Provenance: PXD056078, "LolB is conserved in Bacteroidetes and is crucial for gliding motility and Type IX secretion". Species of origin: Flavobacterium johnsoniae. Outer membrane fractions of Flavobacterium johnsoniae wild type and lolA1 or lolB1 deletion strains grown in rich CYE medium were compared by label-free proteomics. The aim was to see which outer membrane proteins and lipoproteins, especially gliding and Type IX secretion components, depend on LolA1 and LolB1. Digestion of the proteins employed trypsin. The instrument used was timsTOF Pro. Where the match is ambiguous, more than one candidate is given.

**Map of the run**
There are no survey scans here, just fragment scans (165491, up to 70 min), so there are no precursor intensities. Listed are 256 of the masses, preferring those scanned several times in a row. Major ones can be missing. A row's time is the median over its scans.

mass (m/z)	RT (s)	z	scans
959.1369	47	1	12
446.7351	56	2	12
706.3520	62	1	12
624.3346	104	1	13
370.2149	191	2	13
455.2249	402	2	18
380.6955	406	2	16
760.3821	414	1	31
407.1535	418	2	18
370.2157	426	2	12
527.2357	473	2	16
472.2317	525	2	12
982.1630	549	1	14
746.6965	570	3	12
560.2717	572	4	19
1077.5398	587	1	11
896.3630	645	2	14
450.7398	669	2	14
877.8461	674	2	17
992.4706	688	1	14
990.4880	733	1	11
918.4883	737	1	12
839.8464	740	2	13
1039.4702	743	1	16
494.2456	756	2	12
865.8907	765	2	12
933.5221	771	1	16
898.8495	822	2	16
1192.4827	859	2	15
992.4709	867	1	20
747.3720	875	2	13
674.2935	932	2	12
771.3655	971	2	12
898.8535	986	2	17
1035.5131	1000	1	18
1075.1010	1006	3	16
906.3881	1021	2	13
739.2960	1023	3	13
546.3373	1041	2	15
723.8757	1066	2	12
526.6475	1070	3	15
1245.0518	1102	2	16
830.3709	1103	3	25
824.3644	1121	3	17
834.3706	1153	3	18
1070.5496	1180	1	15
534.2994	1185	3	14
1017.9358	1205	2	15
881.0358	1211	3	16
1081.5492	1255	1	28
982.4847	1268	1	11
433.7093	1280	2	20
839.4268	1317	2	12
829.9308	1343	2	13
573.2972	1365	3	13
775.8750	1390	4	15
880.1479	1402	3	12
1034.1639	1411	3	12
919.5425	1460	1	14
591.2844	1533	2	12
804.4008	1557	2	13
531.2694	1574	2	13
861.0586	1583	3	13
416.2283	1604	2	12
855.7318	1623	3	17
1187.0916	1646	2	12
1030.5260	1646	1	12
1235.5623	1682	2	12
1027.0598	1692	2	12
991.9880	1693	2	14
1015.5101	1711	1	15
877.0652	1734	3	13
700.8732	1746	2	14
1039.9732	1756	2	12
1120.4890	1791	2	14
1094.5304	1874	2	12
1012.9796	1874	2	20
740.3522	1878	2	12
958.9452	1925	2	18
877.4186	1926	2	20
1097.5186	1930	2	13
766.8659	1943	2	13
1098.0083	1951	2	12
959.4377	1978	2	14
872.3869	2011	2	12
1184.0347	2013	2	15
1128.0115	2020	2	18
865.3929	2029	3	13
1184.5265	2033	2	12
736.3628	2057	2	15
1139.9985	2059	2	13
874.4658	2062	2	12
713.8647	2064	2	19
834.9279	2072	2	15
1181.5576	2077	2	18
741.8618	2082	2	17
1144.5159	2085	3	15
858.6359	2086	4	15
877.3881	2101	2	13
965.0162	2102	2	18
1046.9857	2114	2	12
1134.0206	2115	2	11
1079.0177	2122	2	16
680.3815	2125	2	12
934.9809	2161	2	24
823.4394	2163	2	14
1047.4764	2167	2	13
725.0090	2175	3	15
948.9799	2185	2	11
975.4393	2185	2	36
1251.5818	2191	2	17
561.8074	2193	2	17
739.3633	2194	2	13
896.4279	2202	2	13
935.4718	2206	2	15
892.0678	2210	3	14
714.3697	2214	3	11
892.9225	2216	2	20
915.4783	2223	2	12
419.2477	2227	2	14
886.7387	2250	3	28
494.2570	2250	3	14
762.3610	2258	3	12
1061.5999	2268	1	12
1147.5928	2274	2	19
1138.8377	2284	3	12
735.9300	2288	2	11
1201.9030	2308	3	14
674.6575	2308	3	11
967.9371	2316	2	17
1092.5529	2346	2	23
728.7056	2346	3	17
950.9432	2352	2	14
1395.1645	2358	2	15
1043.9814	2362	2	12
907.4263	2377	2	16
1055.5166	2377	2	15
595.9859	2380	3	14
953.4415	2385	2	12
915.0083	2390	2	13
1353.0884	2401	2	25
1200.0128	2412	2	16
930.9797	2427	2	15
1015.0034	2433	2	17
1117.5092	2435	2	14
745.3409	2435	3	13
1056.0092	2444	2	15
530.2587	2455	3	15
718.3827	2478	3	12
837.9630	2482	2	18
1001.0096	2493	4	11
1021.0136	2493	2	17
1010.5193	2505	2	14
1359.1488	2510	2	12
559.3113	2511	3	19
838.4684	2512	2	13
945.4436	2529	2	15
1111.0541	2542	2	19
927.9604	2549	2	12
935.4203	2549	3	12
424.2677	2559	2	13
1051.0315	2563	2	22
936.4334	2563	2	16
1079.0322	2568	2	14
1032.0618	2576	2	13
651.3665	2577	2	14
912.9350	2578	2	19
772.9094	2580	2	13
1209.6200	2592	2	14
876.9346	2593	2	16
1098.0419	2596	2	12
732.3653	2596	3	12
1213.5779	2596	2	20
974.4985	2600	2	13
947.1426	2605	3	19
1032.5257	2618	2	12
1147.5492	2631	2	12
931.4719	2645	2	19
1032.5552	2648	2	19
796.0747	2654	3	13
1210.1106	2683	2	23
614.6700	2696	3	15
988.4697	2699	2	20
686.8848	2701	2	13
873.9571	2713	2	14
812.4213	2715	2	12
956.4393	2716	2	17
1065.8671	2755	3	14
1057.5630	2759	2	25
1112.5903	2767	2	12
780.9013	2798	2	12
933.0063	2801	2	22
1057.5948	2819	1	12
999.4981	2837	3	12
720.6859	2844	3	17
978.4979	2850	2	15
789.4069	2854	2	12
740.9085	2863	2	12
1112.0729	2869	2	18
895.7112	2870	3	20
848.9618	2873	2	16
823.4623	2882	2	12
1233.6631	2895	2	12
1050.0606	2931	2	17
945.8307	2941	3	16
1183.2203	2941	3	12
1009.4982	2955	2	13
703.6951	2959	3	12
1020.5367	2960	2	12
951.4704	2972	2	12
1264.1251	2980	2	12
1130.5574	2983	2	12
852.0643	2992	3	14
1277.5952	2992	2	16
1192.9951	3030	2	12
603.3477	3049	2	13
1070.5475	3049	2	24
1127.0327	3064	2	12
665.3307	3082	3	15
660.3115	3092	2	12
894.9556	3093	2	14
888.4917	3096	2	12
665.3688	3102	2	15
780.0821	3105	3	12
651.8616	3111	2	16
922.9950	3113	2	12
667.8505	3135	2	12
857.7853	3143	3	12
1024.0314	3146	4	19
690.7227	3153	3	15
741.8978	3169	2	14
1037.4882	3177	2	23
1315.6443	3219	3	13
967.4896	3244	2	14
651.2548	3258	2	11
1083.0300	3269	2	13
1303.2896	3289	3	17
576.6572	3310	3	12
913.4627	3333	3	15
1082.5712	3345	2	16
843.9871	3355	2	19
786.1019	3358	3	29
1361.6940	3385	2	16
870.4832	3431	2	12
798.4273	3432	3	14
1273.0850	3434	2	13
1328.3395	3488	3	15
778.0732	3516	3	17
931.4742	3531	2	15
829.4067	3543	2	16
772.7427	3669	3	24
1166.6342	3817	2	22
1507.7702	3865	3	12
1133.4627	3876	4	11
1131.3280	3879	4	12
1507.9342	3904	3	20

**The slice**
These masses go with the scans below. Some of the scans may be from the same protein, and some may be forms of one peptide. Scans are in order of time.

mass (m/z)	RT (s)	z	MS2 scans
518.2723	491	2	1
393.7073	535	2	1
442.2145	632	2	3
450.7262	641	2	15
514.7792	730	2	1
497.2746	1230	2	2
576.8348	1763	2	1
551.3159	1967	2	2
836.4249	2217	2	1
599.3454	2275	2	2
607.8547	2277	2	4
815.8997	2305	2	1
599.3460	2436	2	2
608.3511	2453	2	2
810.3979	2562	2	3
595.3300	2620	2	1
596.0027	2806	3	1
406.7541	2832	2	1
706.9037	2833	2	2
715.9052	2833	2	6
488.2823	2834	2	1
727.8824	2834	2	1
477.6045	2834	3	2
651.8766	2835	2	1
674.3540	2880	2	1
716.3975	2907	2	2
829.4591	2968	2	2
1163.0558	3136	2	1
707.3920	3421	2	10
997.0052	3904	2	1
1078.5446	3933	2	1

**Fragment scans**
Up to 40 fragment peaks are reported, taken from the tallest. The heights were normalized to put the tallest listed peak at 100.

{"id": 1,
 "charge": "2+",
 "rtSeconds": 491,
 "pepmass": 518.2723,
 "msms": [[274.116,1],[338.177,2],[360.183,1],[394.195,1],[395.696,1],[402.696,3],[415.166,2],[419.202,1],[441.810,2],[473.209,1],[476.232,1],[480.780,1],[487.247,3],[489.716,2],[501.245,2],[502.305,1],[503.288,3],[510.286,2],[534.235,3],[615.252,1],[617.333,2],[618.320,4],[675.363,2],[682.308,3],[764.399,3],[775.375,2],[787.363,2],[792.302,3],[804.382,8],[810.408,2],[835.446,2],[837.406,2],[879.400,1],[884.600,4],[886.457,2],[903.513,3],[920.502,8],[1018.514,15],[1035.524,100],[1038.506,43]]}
ID: DRFDAK(cam)AR
Chance of being right: 30%
Protein: Outer membrane protein beta-barrel domain-containing protein (SAMN05444388_10882, A0A1M5RBA5), if the peptide is right
Fragment annotation: 395.696 = b6(2+), 419.202 = b3, 502.305 = y4, 534.235 = b4, 617.333 = y5, 764.399 = y6, 920.502 = y7, 1035.524 = p

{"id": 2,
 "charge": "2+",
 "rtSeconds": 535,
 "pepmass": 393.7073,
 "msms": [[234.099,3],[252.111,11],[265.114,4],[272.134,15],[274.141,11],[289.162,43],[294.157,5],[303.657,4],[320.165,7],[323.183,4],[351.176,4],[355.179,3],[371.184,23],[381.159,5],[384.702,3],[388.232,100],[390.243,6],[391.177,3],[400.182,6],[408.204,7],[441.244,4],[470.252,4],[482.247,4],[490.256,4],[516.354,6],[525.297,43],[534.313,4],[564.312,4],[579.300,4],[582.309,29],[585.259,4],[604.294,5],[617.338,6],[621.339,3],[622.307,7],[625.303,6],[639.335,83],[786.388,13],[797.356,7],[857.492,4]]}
ID: FGGHVGGR
Chance of being right: 99%
Protein: Outer membrane protein beta-barrel domain-containing protein (SAMN05444388_10882, A0A1M5RBA5)
Fragment annotation: 252.111 = internal GGH, 272.134 = y3-NH3, 289.162 = y3, 294.157 = internal GHV, 320.165 = y7(2+), 351.176 = internal GGHV, 384.702 = p-H2O(2+), 388.232 = y4, 525.297 = y5, 582.309 = y6, 622.307 = y7-NH3, 639.335 = y7

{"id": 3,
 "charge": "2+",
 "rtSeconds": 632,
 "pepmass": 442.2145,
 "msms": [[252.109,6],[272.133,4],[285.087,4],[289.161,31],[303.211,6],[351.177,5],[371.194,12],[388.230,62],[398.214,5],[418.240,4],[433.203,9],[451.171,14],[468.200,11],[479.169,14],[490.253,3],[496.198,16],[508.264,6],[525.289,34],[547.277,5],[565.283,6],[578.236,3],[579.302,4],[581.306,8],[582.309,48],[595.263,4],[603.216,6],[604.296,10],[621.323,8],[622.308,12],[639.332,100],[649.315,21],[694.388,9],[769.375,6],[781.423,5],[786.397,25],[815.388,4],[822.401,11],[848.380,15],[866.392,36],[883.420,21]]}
Compared with scan 2, this peptide measures about 97.01 Da heavier. The peaks in common include that scan's y3, y4, y5, y6 and y7.
ID: N(-nh3)FGGHVGGR
Chance of being right: 90%
Protein: Outer membrane protein beta-barrel domain-containing protein (SAMN05444388_10882, A0A1M5RBA5)
Fragment annotation: 252.109 = internal GGH, 272.133 = y3-NH3, 285.087 = b3-NH3, 289.161 = y3, 351.177 = internal GGHV, 388.230 = y4, 433.203 = p-H2O(2+), 468.200 = a5, 479.169 = b5-NH3, 496.198 = b5, 508.264 = y5-NH3, 525.289 = y5, 565.283 = y6-NH3, 578.236 = b6-NH3, 582.309 = y6, 595.263 = b6, 622.308 = y7-NH3, 639.332 = y7, 769.375 = y8-NH3, 786.397 = y8, 883.420 = p

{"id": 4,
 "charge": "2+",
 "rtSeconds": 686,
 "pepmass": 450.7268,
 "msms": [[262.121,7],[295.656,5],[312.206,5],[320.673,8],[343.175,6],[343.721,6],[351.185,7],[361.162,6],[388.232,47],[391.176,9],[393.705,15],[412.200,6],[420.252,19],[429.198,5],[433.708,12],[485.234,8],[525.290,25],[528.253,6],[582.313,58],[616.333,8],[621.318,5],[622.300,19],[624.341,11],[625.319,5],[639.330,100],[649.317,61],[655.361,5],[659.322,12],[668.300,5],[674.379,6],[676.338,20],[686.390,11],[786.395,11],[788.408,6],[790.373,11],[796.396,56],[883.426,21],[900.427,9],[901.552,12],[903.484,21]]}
Compared with scan 3, this peptide measures about 17.02 Da heavier. The peaks in common include that scan's y4, y5, y6, y7 and y8.
ID: NFGGHVGGR
Chance of being right: 99%
Protein: Outer membrane protein beta-barrel domain-containing protein (SAMN05444388_10882, A0A1M5RBA5)
Fragment annotation: 262.121 = b2, 388.232 = y4, 393.705 = y8(2+), 525.290 = y5, 582.313 = y6, 622.300 = y7-NH3, 639.330 = y7, 786.395 = y8

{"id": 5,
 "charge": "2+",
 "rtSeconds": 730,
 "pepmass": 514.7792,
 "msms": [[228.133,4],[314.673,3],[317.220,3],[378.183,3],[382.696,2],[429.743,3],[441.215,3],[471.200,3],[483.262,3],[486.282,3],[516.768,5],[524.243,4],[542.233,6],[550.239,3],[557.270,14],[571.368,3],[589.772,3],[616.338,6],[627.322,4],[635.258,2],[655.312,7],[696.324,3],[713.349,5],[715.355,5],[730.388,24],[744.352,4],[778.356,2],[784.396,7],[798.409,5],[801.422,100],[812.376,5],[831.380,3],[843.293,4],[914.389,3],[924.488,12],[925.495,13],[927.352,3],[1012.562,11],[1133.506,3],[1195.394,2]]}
ID: NIANNQNIK
Chance of being right: 99%
Protein: Beta-N-acetylglucosaminidase-like protein Glycoside hydrolase family 20 (Fjoh_4556, A5FB64)
Fragment annotation: 228.133 = b2, 616.338 = y5, 627.322 = a6, 655.312 = b6, 713.349 = y6-NH3, 784.396 = y7-NH3, 801.422 = y7

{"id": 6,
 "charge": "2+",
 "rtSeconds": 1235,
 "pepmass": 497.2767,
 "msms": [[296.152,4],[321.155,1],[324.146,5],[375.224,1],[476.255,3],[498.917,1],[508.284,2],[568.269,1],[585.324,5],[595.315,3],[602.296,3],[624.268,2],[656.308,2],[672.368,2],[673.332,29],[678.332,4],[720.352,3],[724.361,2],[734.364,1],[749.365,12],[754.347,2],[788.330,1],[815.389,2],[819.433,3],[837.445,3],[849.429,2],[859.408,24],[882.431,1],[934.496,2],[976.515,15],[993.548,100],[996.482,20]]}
ID: RLESVSFR
Chance of being right: 90%
Protein: Beta-N-acetylglucosaminidase-like protein Glycoside hydrolase family 20 (Fjoh_4556, A5FB64)
Fragment annotation: 508.284 = y4, 585.324 = b5, 595.315 = y5, 672.368 = b6, 724.361 = y6, 819.433 = b7, 837.445 = y7, 993.548 = p

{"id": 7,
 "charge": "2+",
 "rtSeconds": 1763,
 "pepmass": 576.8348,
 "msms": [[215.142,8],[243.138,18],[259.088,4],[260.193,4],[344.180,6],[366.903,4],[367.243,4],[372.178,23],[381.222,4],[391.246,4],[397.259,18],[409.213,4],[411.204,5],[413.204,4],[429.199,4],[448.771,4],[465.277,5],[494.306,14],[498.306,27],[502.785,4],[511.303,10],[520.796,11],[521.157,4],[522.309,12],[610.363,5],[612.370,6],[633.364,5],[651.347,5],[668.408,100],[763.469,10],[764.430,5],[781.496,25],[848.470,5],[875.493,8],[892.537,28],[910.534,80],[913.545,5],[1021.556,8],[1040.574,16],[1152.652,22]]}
ID: LEELGLTHIK
Chance of being right: 99%
Protein: Beta-N-acetylglucosaminidase-like protein Glycoside hydrolase family 20 (Fjoh_4556, A5FB64)
Fragment annotation: 215.142 = a2, 243.138 = b2, 260.193 = y2, 344.180 = a3, 372.178 = b3, 391.246 = y7(2+), 397.259 = y3, 429.199 = internal EELG, 498.306 = y4, 668.408 = y6, 763.469 = y7-H2O, 781.496 = y7, 892.537 = y8-H2O, 910.534 = y8, 1021.556 = y9-H2O

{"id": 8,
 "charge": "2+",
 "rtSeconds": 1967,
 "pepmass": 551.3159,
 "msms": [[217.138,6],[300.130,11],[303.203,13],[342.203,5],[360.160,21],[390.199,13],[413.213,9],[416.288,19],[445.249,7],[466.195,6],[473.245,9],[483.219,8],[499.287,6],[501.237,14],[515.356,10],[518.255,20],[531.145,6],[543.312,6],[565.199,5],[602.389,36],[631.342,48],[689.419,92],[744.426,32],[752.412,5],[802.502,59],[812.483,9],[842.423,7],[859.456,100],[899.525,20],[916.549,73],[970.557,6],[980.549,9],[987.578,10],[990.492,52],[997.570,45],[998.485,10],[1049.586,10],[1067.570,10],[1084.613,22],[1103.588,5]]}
ID: NANLSSVIGVK
Chance of being right: 99%
Protein: Outer membrane protein beta-barrel domain-containing protein (SAMN05444388_10882, A0A1M5RBA5)
Fragment annotation: 300.130 = b3, 303.203 = y3, 413.213 = b4, 416.288 = y4, 483.219 = b5-NH3, 515.356 = y5, 602.389 = y6, 689.419 = y7, 802.502 = y8, 899.525 = y9-NH3, 916.549 = y9, 970.557 = y10-NH3, 987.578 = y10

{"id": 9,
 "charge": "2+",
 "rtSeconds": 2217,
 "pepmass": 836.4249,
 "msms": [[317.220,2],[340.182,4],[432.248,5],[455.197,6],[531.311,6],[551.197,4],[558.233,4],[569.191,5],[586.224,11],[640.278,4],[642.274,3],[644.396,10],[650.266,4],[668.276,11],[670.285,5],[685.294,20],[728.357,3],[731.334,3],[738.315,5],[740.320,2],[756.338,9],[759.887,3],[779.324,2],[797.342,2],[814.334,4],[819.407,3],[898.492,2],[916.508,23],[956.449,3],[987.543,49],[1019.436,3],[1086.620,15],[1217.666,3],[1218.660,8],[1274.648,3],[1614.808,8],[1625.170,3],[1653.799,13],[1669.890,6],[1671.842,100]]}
ID: GPNEGMVAGQSLVDAVK
Chance of being right: 99%
Protein: Beta-N-acetylglucosaminidase-like protein Glycoside hydrolase family 20 (Fjoh_4556, A5FB64)
Fragment annotation: 317.220 = y3, 432.248 = y4, 455.197 = b5, 531.311 = y5, 558.233 = a6, 586.224 = b6, 644.396 = y6, 668.276 = b7-NH3, 685.294 = b7, 738.315 = b8-H2O, 756.338 = b8, 898.492 = y9-H2O, 916.508 = y9, 987.543 = y10, 1086.620 = y11, 1217.666 = y12, 1614.808 = y16, 1671.842 = p

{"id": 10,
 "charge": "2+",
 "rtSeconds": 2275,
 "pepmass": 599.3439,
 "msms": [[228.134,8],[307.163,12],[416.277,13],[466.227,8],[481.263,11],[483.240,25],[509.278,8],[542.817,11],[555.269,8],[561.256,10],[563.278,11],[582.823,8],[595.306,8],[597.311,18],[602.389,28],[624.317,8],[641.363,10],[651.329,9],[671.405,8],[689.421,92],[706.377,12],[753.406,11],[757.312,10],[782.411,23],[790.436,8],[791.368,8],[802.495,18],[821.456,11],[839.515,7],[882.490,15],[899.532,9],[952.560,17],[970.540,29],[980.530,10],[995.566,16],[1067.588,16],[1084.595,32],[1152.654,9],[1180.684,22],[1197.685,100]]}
Compared with scan 8, this peptide measures about 96.06 Da heavier. Recurring here: scan 8's y6, y7 and y8. Moved by the same mass: scan 8's b4 to 509.278 (b5 here).
ID: INAN(-nh3)LSSVIGVK
Chance of being right: 75%
Protein: Outer membrane protein beta-barrel domain-containing protein (SAMN05444388_10882, A0A1M5RBA5), if the peptide is right
Fragment annotation: 228.134 = b2, 509.278 = b5, 602.389 = y6, 671.405 = y7-H2O, 689.421 = y7, 782.411 = b8, 802.495 = y8, 882.490 = y9-NH3, 899.532 = y9, 952.560 = y10-H2O, 970.540 = y10, 1067.588 = y11-NH3, 1084.595 = y11, 1197.685 = p

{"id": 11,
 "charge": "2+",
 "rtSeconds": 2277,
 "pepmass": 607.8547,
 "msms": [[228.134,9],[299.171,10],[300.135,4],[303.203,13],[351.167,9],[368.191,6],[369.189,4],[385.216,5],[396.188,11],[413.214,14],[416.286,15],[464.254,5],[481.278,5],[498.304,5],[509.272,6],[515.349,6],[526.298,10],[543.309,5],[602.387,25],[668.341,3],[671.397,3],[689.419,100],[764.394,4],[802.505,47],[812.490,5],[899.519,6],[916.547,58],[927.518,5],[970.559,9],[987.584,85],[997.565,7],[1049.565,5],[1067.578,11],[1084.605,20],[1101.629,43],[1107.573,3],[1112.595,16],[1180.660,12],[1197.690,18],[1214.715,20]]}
Compared with scan 8, this peptide measures about 113.08 Da heavier. Recurring here: that scan's y3, y4, y6, y7, y8, y9 and y10. Shifted by that mass: that scan's b3 to 413.214 (b4 here), b4 to 526.298 (b5 here).
ID: INANLSSVIGVK
Chance of being right: 99%
Protein: Outer membrane protein beta-barrel domain-containing protein (SAMN05444388_10882, A0A1M5RBA5)
Fragment annotation: 228.134 = b2, 299.171 = b3, 303.203 = y3, 385.216 = a4, 396.188 = b4-NH3, 413.214 = b4, 416.286 = y4, 498.304 = a5, 509.272 = b5-NH3, 526.298 = b5, 602.387 = y6, 689.419 = y7, 802.505 = y8, 899.519 = y9-NH3, 916.547 = y9, 970.559 = y10-NH3, 987.584 = y10, 1084.605 = y11-NH3, 1101.629 = y11, 1214.715 = p

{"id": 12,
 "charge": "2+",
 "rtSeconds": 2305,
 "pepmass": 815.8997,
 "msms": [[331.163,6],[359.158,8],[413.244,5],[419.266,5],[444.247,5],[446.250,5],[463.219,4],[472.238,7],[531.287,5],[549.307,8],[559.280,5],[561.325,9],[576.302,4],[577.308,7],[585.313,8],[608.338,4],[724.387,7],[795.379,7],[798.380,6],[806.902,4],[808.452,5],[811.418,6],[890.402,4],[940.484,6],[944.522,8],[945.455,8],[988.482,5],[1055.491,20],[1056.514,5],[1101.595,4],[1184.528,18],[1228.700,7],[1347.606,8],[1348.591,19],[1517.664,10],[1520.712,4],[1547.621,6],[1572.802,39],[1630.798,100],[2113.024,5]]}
ID: IGLYEDESYSLDVK
Chance of being right: 90%
Protein: Beta-N-acetylglucosaminidase-like protein Glycoside hydrolase family 20 (Fjoh_4556, A5FB64)
Fragment annotation: 561.325 = y5, 576.302 = b5, 724.387 = y6, 811.418 = y7, 1055.491 = y9, 1184.528 = y10, 1347.606 = y11

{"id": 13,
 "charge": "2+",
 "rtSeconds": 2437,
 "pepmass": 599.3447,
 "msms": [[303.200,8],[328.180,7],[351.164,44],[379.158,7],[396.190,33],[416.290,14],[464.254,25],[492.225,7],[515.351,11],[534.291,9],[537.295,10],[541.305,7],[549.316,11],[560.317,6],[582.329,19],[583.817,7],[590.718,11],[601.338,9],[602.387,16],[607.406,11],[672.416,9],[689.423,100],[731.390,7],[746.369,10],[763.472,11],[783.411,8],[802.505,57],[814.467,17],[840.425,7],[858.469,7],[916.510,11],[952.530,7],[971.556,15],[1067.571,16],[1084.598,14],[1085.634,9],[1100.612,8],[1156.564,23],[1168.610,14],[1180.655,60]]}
ID: IN(-nh3)ANLSSVIGVK
Chance of being right: 35%
Not ruled out: INAN(-nh3)LSSVIGVK, probability 35%
The site of the modification is ambiguous.
Protein: Outer membrane protein beta-barrel domain-containing protein (SAMN05444388_10882, A0A1M5RBA5), if the peptide is right
Fragment annotation, assuming the first: 303.200 = y3, 379.158 = b4-NH3, 396.190 = b4, 416.290 = y4, 515.351 = y5, 534.291 = y11-NH3(2+), 602.387 = y6, 689.423 = y7, 802.505 = y8, 1067.571 = y11-NH3, 1084.598 = y11

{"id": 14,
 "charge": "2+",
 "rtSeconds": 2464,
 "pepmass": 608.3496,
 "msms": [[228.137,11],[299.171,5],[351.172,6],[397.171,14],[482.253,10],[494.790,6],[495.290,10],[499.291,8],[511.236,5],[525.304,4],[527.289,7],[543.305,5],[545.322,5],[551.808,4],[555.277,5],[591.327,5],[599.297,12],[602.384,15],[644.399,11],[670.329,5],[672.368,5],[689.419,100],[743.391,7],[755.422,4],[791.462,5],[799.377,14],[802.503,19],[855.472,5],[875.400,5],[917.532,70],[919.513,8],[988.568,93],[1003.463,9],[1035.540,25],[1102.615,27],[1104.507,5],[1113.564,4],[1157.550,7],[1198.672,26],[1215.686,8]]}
Relative to scan 11, this peptide measures about 0.99 Da heavier. Recurring here: that scan's b2, b3, y6, y7 and y8. Moved by the same mass: scan 11's b5 to 527.289, y9 to 917.532, y10 to 988.568, y11 to 1102.615.
ID: INAN(deam)LSSVIGVK
Chance of being right: 99%
Protein: Outer membrane protein beta-barrel domain-containing protein (SAMN05444388_10882, A0A1M5RBA5)
Fragment annotation: 228.137 = b2, 299.171 = b3, 397.171 = b4-NH3, 494.790 = y10(2+), 499.291 = a5, 527.289 = b5, 551.808 = y11(2+), 602.384 = y6, 689.419 = y7, 802.503 = y8, 917.532 = y9, 988.568 = y10, 1102.615 = y11

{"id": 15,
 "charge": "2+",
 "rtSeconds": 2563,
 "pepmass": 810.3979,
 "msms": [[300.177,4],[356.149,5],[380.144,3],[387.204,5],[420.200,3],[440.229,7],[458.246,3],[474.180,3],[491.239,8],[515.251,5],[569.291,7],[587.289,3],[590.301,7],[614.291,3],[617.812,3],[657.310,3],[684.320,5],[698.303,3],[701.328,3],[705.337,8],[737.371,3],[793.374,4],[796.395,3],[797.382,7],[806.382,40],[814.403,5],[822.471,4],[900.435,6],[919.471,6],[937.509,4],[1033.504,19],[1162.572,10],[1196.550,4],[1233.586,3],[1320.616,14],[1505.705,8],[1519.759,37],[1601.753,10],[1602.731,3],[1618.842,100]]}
ID: LWSAENITDVANMR
Chance of being right: 99%
Protein: Beta-N-acetylglucosaminidase-like protein Glycoside hydrolase family 20 (Fjoh_4556, A5FB64)
Fragment annotation: 387.204 = b3, 420.200 = y3, 440.229 = b4-H2O, 458.246 = b4, 491.239 = y4, 587.289 = b5, 590.301 = y5, 701.328 = b6, 705.337 = y6, 796.395 = b7-H2O, 797.382 = b7-NH3, 806.382 = y7, 814.403 = b7, 919.471 = y8, 1033.504 = y9, 1162.572 = y10, 1233.586 = y11, 1320.616 = y12

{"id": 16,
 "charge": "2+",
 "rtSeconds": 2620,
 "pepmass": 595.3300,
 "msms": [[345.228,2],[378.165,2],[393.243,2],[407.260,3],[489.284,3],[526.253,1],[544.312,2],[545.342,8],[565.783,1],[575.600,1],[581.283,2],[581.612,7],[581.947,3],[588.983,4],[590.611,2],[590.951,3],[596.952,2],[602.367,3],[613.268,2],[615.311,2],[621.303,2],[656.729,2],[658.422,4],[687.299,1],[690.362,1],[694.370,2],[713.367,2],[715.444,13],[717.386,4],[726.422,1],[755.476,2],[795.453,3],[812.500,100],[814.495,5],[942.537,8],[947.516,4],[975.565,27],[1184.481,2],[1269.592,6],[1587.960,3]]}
ID: DVYPGLSLGLR
Chance of being right: 99%
Protein: Outer membrane protein beta-barrel domain-containing protein (SAMN05444388_10882, A0A1M5RBA5)
Fragment annotation: 345.228 = y3, 378.165 = b3, 545.342 = y5, 658.422 = y6, 715.444 = y7, 812.500 = y8, 975.565 = y9

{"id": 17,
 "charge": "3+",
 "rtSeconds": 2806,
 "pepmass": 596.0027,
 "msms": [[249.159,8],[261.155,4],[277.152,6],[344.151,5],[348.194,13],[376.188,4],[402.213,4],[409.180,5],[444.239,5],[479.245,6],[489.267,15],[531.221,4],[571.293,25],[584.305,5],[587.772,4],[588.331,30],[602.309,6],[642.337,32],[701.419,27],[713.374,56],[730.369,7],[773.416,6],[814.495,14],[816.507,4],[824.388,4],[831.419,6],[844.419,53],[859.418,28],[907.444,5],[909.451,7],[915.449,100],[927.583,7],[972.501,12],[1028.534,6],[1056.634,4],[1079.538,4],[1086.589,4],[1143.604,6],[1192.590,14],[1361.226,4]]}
ID: KLSDASQELLLVLDNK
Chance of being right: 99%
Protein: Beta-N-acetylglucosaminidase-like protein Glycoside hydrolase family 20 (Fjoh_4556, A5FB64)
Fragment annotation: 261.155 = y2, 376.188 = y3, 444.239 = b4, 489.267 = y4, 584.305 = b6-H2O, 588.331 = y5, 602.309 = b6, 701.419 = y6, 730.369 = b7, 814.495 = y7, 831.419 = a8, 859.418 = b8, 927.583 = y8, 972.501 = b9, 1056.634 = y9
Probably co-isolated: YIAPSQLEDR (2+, m/z 596.31): 277.152 = b2, 773.416 = b7, 844.419 = y7, 915.449 = y8, 1028.534 = y9

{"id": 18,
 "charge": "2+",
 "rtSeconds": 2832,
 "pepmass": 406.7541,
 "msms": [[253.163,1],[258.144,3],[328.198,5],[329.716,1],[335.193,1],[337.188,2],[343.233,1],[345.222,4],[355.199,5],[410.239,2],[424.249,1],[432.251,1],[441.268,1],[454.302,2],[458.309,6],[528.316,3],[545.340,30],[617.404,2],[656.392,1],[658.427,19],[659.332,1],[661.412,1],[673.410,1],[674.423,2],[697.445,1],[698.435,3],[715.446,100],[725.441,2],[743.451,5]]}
Compared with scan 16, the neutral mass is about 377.15 Da lighter. Shared peaks include that scan's y3, y5, y6 and y7.
ID: PGLSLGLR
Chance of being right: 99%
Protein: Outer membrane protein beta-barrel domain-containing protein (SAMN05444388_10882, A0A1M5RBA5)
Fragment annotation: 258.144 = internal GLS, 328.198 = y3-NH3, 329.716 = y6(2+), 337.188 = b4-H2O, 345.222 = y3, 355.199 = b4, 458.309 = y4, 528.316 = y5-NH3, 545.340 = y5, 658.427 = y6, 715.446 = y7

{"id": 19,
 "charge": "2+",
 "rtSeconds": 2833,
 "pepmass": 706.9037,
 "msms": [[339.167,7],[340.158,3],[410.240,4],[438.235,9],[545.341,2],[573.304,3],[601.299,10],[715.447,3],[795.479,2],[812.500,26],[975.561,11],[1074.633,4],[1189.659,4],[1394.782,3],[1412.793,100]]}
ID: no reliable match

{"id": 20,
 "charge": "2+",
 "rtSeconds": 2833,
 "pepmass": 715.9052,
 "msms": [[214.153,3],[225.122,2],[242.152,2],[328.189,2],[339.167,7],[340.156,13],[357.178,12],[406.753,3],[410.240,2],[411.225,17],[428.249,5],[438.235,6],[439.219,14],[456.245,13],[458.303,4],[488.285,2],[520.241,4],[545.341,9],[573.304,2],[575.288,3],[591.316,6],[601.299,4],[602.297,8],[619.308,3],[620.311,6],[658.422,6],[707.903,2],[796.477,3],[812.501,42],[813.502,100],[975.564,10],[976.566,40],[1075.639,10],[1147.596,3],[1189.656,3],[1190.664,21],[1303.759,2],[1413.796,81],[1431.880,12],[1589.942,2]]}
Against scan 16, this peptide measures about 241.15 Da heavier. Shared peaks include that scan's y5, y6, y8 and y9. Moved by the same mass: that scan's b3 to 619.308 (b5 here).
ID: QLDVYPGLSLGLR
Chance of being right: 99%
Protein: Outer membrane protein beta-barrel domain-containing protein (SAMN05444388_10882, A0A1M5RBA5)
Fragment annotation: 214.153 = a2, 225.122 = b2-NH3, 242.152 = b2, 328.189 = internal LDV, 339.167 = b3-H2O, 357.178 = b3, 406.753 = y8(2+), 428.249 = a4, 438.235 = b4-H2O, 439.219 = b4-NH3, 456.245 = b4, 458.303 = y4, 488.285 = y9(2+), 545.341 = y5, 591.316 = a5, 601.299 = b5-H2O, 619.308 = b5, 658.422 = y6, 812.501 = y8, 975.564 = y9, 1189.656 = y11

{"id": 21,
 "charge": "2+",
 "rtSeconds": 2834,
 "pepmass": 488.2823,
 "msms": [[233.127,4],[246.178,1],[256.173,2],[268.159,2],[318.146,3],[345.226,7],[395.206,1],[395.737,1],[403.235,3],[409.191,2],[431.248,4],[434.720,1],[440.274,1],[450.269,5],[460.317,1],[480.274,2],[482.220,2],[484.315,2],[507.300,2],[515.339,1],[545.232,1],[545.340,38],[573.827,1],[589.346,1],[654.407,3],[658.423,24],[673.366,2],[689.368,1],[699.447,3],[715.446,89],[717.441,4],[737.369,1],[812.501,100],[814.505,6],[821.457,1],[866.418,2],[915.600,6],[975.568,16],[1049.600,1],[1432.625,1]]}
Relative to scan 18, this peptide measures about 163.06 Da heavier. The peaks in common include that scan's y3, y5, y6 and y7.
ID: YPGLSLGLR
Chance of being right: 99%
Protein: Outer membrane protein beta-barrel domain-containing protein (SAMN05444388_10882, A0A1M5RBA5)
Fragment annotation: 233.127 = a2, 318.146 = b3, 345.226 = y3, 545.340 = y5, 658.423 = y6, 715.446 = y7, 812.501 = y8, 975.568 = p

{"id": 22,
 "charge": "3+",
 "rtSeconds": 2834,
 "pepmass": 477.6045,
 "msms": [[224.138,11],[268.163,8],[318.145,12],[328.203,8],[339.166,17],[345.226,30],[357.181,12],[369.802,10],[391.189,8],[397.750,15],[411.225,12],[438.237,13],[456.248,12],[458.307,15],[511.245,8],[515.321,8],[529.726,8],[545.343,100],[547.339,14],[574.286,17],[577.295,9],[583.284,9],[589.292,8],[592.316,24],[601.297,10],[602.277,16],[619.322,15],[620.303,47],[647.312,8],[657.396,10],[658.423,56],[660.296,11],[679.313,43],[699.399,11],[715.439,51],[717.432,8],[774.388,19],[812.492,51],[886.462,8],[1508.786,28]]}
The same neutral mass as scan 20, in a different charge state and at about the same time. Shared peaks include scan 20's b3, b4, y4, y5, y6 and y8.
ID: QLDVYPGLSLGLR
Chance of being right: 99%
Protein: Outer membrane protein beta-barrel domain-containing protein (SAMN05444388_10882, A0A1M5RBA5)
Fragment annotation: 224.138 = b2-H2O, 268.163 = internal PGL, 318.145 = internal YPG, 328.203 = y3-NH3, 339.166 = b3-H2O, 345.226 = y3, 357.181 = b3, 397.750 = y8-H2O(2+), 438.237 = b4-H2O, 456.248 = b4, 458.307 = y4, 545.343 = y5, 601.297 = b5-H2O, 602.277 = b5-NH3, 658.423 = y6, 715.439 = y7, 812.492 = y8, 886.462 = b8

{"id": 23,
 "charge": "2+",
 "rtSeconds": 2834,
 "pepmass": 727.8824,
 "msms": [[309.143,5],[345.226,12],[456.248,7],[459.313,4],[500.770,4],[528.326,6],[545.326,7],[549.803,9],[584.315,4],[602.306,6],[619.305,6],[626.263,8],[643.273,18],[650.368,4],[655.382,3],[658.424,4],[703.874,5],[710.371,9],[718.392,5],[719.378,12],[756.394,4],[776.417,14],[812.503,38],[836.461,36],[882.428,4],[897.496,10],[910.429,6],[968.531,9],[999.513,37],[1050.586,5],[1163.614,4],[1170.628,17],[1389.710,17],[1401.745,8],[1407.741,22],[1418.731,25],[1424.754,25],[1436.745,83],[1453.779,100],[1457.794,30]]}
ID: not identified

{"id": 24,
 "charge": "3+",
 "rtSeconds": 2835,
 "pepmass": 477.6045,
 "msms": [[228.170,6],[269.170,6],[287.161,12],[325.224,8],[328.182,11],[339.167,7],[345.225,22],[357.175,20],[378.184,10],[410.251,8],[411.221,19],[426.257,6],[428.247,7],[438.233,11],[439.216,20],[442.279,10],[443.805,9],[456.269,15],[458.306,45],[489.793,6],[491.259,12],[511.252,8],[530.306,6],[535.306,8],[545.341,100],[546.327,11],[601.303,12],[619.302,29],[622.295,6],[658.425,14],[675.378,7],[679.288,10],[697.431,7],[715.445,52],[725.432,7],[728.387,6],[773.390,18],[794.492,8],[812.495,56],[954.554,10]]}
The same precursor as scan 22 and at about the same time. The peaks in common include scan 22's b3, y3, y4, y5, y6, y7 and y8.
ID: QLDVYPGLSLGLR
Chance of being right: 99%
Protein: Outer membrane protein beta-barrel domain-containing protein (SAMN05444388_10882, A0A1M5RBA5)
Fragment annotation: 339.167 = b3-H2O, 345.225 = y3, 357.175 = b3, 438.233 = b4-H2O, 439.216 = b4-NH3, 458.306 = y4, 545.341 = y5, 601.303 = b5-H2O, 619.302 = b5, 658.425 = y6, 697.431 = y7-H2O, 715.445 = y7, 773.390 = b7, 794.492 = y8-H2O, 812.495 = y8

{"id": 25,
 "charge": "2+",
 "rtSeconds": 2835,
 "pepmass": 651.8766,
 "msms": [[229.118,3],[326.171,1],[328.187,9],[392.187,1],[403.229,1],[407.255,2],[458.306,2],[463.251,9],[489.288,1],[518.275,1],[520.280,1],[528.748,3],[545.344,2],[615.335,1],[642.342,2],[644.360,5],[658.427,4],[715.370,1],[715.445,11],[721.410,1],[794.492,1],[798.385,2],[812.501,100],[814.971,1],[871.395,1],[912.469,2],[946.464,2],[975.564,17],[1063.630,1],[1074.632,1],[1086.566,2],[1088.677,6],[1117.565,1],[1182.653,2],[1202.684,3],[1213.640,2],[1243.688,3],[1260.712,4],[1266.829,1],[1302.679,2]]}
Relative to scan 16, this peptide measures about 113.09 Da heavier. Shared peaks include that scan's y5, y6, y7, y8 and y9.
ID: LDVYPGLSLGLR
Chance of being right: 99%
Protein: Outer membrane protein beta-barrel domain-containing protein (SAMN05444388_10882, A0A1M5RBA5)
Fragment annotation: 229.118 = b2, 328.187 = b3, 458.306 = y4, 545.344 = y5, 658.427 = y6, 715.445 = y7, 794.492 = y8-H2O, 812.501 = y8, 975.564 = y9, 1074.632 = y10

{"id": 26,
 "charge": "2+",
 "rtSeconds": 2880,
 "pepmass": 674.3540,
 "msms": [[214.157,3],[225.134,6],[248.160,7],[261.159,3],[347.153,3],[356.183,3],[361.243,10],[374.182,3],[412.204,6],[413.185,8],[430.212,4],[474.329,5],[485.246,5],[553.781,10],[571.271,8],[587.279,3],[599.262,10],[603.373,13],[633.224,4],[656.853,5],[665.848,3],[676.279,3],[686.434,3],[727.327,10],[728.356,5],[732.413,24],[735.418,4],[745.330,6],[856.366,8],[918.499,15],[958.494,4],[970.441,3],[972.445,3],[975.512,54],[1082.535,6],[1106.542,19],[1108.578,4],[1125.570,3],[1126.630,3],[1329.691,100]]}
ID: QLMGWEEILTK
Chance of being right: 99%
Protein: Beta-N-acetylglucosaminidase-like protein Glycoside hydrolase family 20 (Fjoh_4556, A5FB64)
Fragment annotation: 214.157 = a2, 248.160 = y2, 361.243 = y3, 412.204 = b4-H2O, 413.185 = b4-NH3, 430.212 = b4, 474.329 = y4, 553.781 = y9(2+), 599.262 = b5-NH3, 603.373 = y5, 727.327 = b6-H2O, 732.413 = y6, 745.330 = b6, 856.366 = b7-H2O, 918.499 = y7, 958.494 = y8-NH3, 970.441 = b8-NH3, 975.512 = y8, 1082.535 = b9-H2O, 1106.542 = y9

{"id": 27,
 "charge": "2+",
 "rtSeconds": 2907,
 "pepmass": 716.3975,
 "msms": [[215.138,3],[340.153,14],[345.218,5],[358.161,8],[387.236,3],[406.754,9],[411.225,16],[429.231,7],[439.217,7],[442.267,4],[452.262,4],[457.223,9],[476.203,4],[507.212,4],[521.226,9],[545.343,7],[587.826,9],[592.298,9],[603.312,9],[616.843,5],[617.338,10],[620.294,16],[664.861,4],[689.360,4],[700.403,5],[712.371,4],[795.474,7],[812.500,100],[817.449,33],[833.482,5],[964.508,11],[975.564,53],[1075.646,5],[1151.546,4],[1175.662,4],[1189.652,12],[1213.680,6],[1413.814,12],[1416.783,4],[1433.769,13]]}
Against scan 25, this peptide measures about 129.04 Da heavier. Recurring here: scan 25's y5, y8 and y9. Shifted by that mass: scan 25's b2 to 358.161 (b3 here).
ID: ELDVYPGLSLGLR
Chance of being right: 99%
Protein: Outer membrane protein beta-barrel domain-containing protein (SAMN05444388_10882, A0A1M5RBA5) (or a close relative)
Fragment annotation: 215.138 = a2, 340.153 = b3-H2O, 358.161 = b3, 406.754 = y8(2+), 439.217 = b4-H2O, 545.343 = y5, 592.298 = a5, 620.294 = b5, 795.474 = y8-NH3, 812.500 = y8, 975.564 = y9, 1189.652 = y11

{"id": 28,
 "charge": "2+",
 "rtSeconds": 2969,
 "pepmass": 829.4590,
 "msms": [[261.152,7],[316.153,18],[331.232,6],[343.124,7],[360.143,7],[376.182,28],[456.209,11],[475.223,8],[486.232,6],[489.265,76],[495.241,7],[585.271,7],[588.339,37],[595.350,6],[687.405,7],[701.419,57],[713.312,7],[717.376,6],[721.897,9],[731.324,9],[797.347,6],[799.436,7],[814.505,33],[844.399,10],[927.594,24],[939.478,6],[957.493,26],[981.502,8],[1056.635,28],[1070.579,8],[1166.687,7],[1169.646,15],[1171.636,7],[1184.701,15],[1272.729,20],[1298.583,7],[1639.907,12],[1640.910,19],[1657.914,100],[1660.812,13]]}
Compared with scan 17, the neutral mass is about 128.08 Da lighter. The peaks in common include that scan's y2, y3, y4, y5, y6, y7, y8 and y9. Moved by the same mass: scan 17's b4 to 316.153 (b3 here), b8 to 731.324 (b7 here), b9 to 844.399 (b8 here).
ID: LSDASQELLLVLDNK
Chance of being right: 99%
Protein: Beta-N-acetylglucosaminidase-like protein Glycoside hydrolase family 20 (Fjoh_4556, A5FB64)
Fragment annotation: 261.152 = y2, 316.153 = b3, 376.182 = y3, 456.209 = b5-H2O, 489.265 = y4, 588.339 = y5, 701.419 = y6, 713.312 = b7-H2O, 731.324 = b7, 814.505 = y7, 844.399 = b8, 927.594 = y8, 939.478 = b9-H2O, 957.493 = b9, 1056.635 = y9, 1070.579 = b10, 1166.687 = y10-H2O, 1169.646 = b11, 1184.701 = y10, 1657.914 = p

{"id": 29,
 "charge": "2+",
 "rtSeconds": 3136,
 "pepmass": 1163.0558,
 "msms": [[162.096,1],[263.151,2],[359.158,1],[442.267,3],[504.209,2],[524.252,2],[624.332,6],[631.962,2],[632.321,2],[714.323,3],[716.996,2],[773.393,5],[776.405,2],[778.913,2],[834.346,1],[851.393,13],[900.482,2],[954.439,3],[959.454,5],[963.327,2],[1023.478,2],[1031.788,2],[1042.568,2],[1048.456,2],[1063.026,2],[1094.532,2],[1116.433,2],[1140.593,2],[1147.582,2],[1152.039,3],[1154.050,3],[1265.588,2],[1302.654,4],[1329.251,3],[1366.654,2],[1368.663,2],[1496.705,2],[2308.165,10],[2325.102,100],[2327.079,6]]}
ID: ILGGEATMWTELATPETFDSR
Chance of being right: 90%
Protein: Beta-N-acetylglucosaminidase-like protein Glycoside hydrolase family 20 (Fjoh_4556, A5FB64)
Fragment annotation: 359.158 = internal GEAT, 524.252 = y4, 624.332 = b7-H2O, 773.393 = b8, 851.393 = y7, 959.454 = b9, 1023.478 = y9, 1154.050 = p-H2O(2+), 1265.588 = y11, 1302.654 = b12, 1366.654 = y12, 2325.102 = p

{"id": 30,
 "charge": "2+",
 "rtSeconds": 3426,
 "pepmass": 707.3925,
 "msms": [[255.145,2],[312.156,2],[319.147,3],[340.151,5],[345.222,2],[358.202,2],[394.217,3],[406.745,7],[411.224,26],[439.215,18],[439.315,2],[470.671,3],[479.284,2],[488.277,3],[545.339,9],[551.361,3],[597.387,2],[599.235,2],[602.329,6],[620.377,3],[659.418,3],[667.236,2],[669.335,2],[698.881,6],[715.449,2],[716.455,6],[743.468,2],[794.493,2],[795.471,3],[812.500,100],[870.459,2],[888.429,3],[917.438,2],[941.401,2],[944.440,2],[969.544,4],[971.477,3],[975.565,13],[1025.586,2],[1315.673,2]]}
Relative to scan 22, this peptide measures about 17.02 Da lighter. The peaks in common include scan 22's y3, y5, y7 and y8. Moved by the same mass: scan 22's b3 to 340.151, b4 to 439.215.
ID: (pyro)-QLDVYPGLSLGLR
Chance of being right: 99%
Protein: Outer membrane protein beta-barrel domain-containing protein (SAMN05444388_10882, A0A1M5RBA5)
Fragment annotation: 312.156 = a3, 340.151 = b3, 345.222 = y3, 406.745 = y8(2+), 411.224 = a4, 439.215 = b4, 479.284 = y9-H2O(2+), 488.277 = y9(2+), 545.339 = y5, 698.881 = p-NH3(2+), 715.449 = y7, 794.493 = y8-H2O, 795.471 = y8-NH3, 812.500 = y8, 975.565 = y9

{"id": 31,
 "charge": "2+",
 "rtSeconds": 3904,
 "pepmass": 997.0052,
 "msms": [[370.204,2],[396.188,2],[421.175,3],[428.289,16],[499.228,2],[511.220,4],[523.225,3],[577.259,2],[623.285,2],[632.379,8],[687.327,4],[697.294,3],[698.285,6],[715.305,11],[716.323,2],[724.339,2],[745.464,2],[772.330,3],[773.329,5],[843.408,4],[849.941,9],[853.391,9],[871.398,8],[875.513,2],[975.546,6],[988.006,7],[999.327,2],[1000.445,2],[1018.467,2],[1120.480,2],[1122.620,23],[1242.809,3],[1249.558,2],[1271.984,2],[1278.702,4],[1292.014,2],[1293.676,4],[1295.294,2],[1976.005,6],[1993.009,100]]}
ID: FFTDGFGVFTELGFPIAK
Chance of being right: 50%
Not ruled out: FFTDGFGVFTEIGFPIAK, probability 50%
The sequence fits with Ile and with Leu.
Protein: Outer membrane protein beta-barrel domain-containing protein (SAMN05444388_10882, A0A1M5RBA5)
Fragment annotation, assuming the first: 396.188 = b3, 421.175 = internal FTDG, 428.289 = y4, 511.220 = b4, 632.379 = y6, 697.294 = b6-H2O, 715.305 = b6, 745.464 = y7, 772.330 = b7, 843.408 = a8, 849.941 = y16(2+), 853.391 = b8-H2O, 871.398 = b8, 975.546 = y9, 988.006 = p-H2O(2+), 1000.445 = b9-H2O, 1018.467 = b9, 1122.620 = y10, 1278.702 = y12, 1993.009 = p

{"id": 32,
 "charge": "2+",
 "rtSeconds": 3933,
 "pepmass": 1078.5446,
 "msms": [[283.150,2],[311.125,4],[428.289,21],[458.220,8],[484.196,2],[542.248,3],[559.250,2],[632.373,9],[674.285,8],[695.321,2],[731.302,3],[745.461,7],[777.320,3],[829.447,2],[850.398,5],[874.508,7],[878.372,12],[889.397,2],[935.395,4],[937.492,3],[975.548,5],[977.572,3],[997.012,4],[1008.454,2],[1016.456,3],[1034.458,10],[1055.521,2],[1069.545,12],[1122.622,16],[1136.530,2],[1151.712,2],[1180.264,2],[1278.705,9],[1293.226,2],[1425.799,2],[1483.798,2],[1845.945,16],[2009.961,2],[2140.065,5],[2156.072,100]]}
ID: YFFTDGFGVFTELGFPIAK
Chance of being right: 65%
Not ruled out: YFFTDGFGVFTEIGFPIAK, probability 30%
The sequence fits with Ile and with Leu.
Protein: Outer membrane protein beta-barrel domain-containing protein (SAMN05444388_10882, A0A1M5RBA5)
Fragment annotation, assuming the first: 428.289 = y4, 559.250 = b4, 632.373 = y6, 674.285 = b5, 731.302 = b6, 745.461 = y7, 874.508 = y8, 878.372 = b7, 935.395 = b8, 975.548 = y9, 997.012 = y18(2+), 1016.456 = b9-H2O, 1034.458 = b9, 1069.545 = p-H2O(2+), 1122.622 = y10, 1278.705 = y12, 1425.799 = y13, 1845.945 = y17, 2009.961 = b18, 2156.072 = p

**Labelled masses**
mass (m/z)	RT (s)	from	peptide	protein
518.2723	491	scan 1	DRFDAK(cam)AR (only a guess)	Outer membrane protein beta-barrel domain-containing protein (A0A1M5RBA5), if the peptide is right
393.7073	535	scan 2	FGGHVGGR	Outer membrane protein beta-barrel domain-containing protein (A0A1M5RBA5)
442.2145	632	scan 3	N(-nh3)FGGHVGGR	Outer membrane protein beta-barrel domain-containing protein (A0A1M5RBA5)
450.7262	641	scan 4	NFGGHVGGR	Outer membrane protein beta-barrel domain-containing protein (A0A1M5RBA5)
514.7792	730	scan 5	NIANNQNIK	Beta-N-acetylglucosaminidase-like protein Glycoside hydrolase family 20 (A5FB64)
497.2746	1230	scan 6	RLESVSFR	Beta-N-acetylglucosaminidase-like protein Glycoside hydrolase family 20 (A5FB64)
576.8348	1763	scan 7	LEELGLTHIK	Beta-N-acetylglucosaminidase-like protein Glycoside hydrolase family 20 (A5FB64)
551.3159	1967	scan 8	NANLSSVIGVK	Outer membrane protein beta-barrel domain-containing protein (A0A1M5RBA5)
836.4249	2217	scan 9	GPNEGMVAGQSLVDAVK	Beta-N-acetylglucosaminidase-like protein Glycoside hydrolase family 20 (A5FB64)
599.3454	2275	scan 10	INAN(-nh3)LSSVIGVK (uncertain)	Outer membrane protein beta-barrel domain-containing protein (A0A1M5RBA5), if the peptide is right
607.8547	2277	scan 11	INANLSSVIGVK	Outer membrane protein beta-barrel domain-containing protein (A0A1M5RBA5)
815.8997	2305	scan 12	IGLYEDESYSLDVK	Beta-N-acetylglucosaminidase-like protein Glycoside hydrolase family 20 (A5FB64)
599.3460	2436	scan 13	IN(-nh3)ANLSSVIGVK (only a guess)	Outer membrane protein beta-barrel domain-containing protein (A0A1M5RBA5), if the peptide is right
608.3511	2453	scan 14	INAN(deam)LSSVIGVK	Outer membrane protein beta-barrel domain-containing protein (A0A1M5RBA5)
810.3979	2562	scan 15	LWSAENITDVANMR	Beta-N-acetylglucosaminidase-like protein Glycoside hydrolase family 20 (A5FB64)
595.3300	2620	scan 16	DVYPGLSLGLR	Outer membrane protein beta-barrel domain-containing protein (A0A1M5RBA5)
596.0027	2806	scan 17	KLSDASQELLLVLDNK	Beta-N-acetylglucosaminidase-like protein Glycoside hydrolase family 20 (A5FB64)
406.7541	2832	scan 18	PGLSLGLR	Outer membrane protein beta-barrel domain-containing protein (A0A1M5RBA5)
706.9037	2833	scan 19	unknown	-
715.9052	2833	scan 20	QLDVYPGLSLGLR	Outer membrane protein beta-barrel domain-containing protein (A0A1M5RBA5)
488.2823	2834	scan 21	YPGLSLGLR	Outer membrane protein beta-barrel domain-containing protein (A0A1M5RBA5)
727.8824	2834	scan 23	unknown	-
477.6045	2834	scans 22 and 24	QLDVYPGLSLGLR	Outer membrane protein beta-barrel domain-containing protein (A0A1M5RBA5)
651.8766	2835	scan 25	LDVYPGLSLGLR	Outer membrane protein beta-barrel domain-containing protein (A0A1M5RBA5)
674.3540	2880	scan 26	QLMGWEEILTK	Beta-N-acetylglucosaminidase-like protein Glycoside hydrolase family 20 (A5FB64)
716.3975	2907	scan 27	ELDVYPGLSLGLR	Outer membrane protein beta-barrel domain-containing protein (A0A1M5RBA5) (or a close relative)
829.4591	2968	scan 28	LSDASQELLLVLDNK	Beta-N-acetylglucosaminidase-like protein Glycoside hydrolase family 20 (A5FB64)
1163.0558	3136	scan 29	ILGGEATMWTELATPETFDSR	Beta-N-acetylglucosaminidase-like protein Glycoside hydrolase family 20 (A5FB64)
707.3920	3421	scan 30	(pyro)-QLDVYPGLSLGLR	Outer membrane protein beta-barrel domain-containing protein (A0A1M5RBA5)
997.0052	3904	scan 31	FFTDGFGVFTELGFPIAK (I or L uncertain)	Outer membrane protein beta-barrel domain-containing protein (A0A1M5RBA5)
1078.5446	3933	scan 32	YFFTDGFGVFTELGFPIAK (I or L uncertain)	Outer membrane protein beta-barrel domain-containing protein (A0A1M5RBA5)

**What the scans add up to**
- Scans 2, 3, 4, 8, 11, 14, 16, 18, 20, 21, 22, 24, 25, 27, 30, 31 and 32: 12 peptides of Outer membrane protein beta-barrel domain-containing protein (SAMN05444388_10882, A0A1M5RBA5). These scans cover residues 99-151 of its 177 residues. 1 of the peptides could also come from a close relative. Scans 1, 10 and 13 may belong here too.
- Scans 5, 6, 7, 9, 12, 15, 17, 26, 28 and 29: 10 peptides of Beta-N-acetylglucosaminidase-like protein Glycoside hydrolase family 20 (Fjoh_4556, A5FB64). These scans cover residues 102-115, 378-388, 401-417, 459-479, 491-504, 506-523, 531-539 and 638-653 of its 688 residues.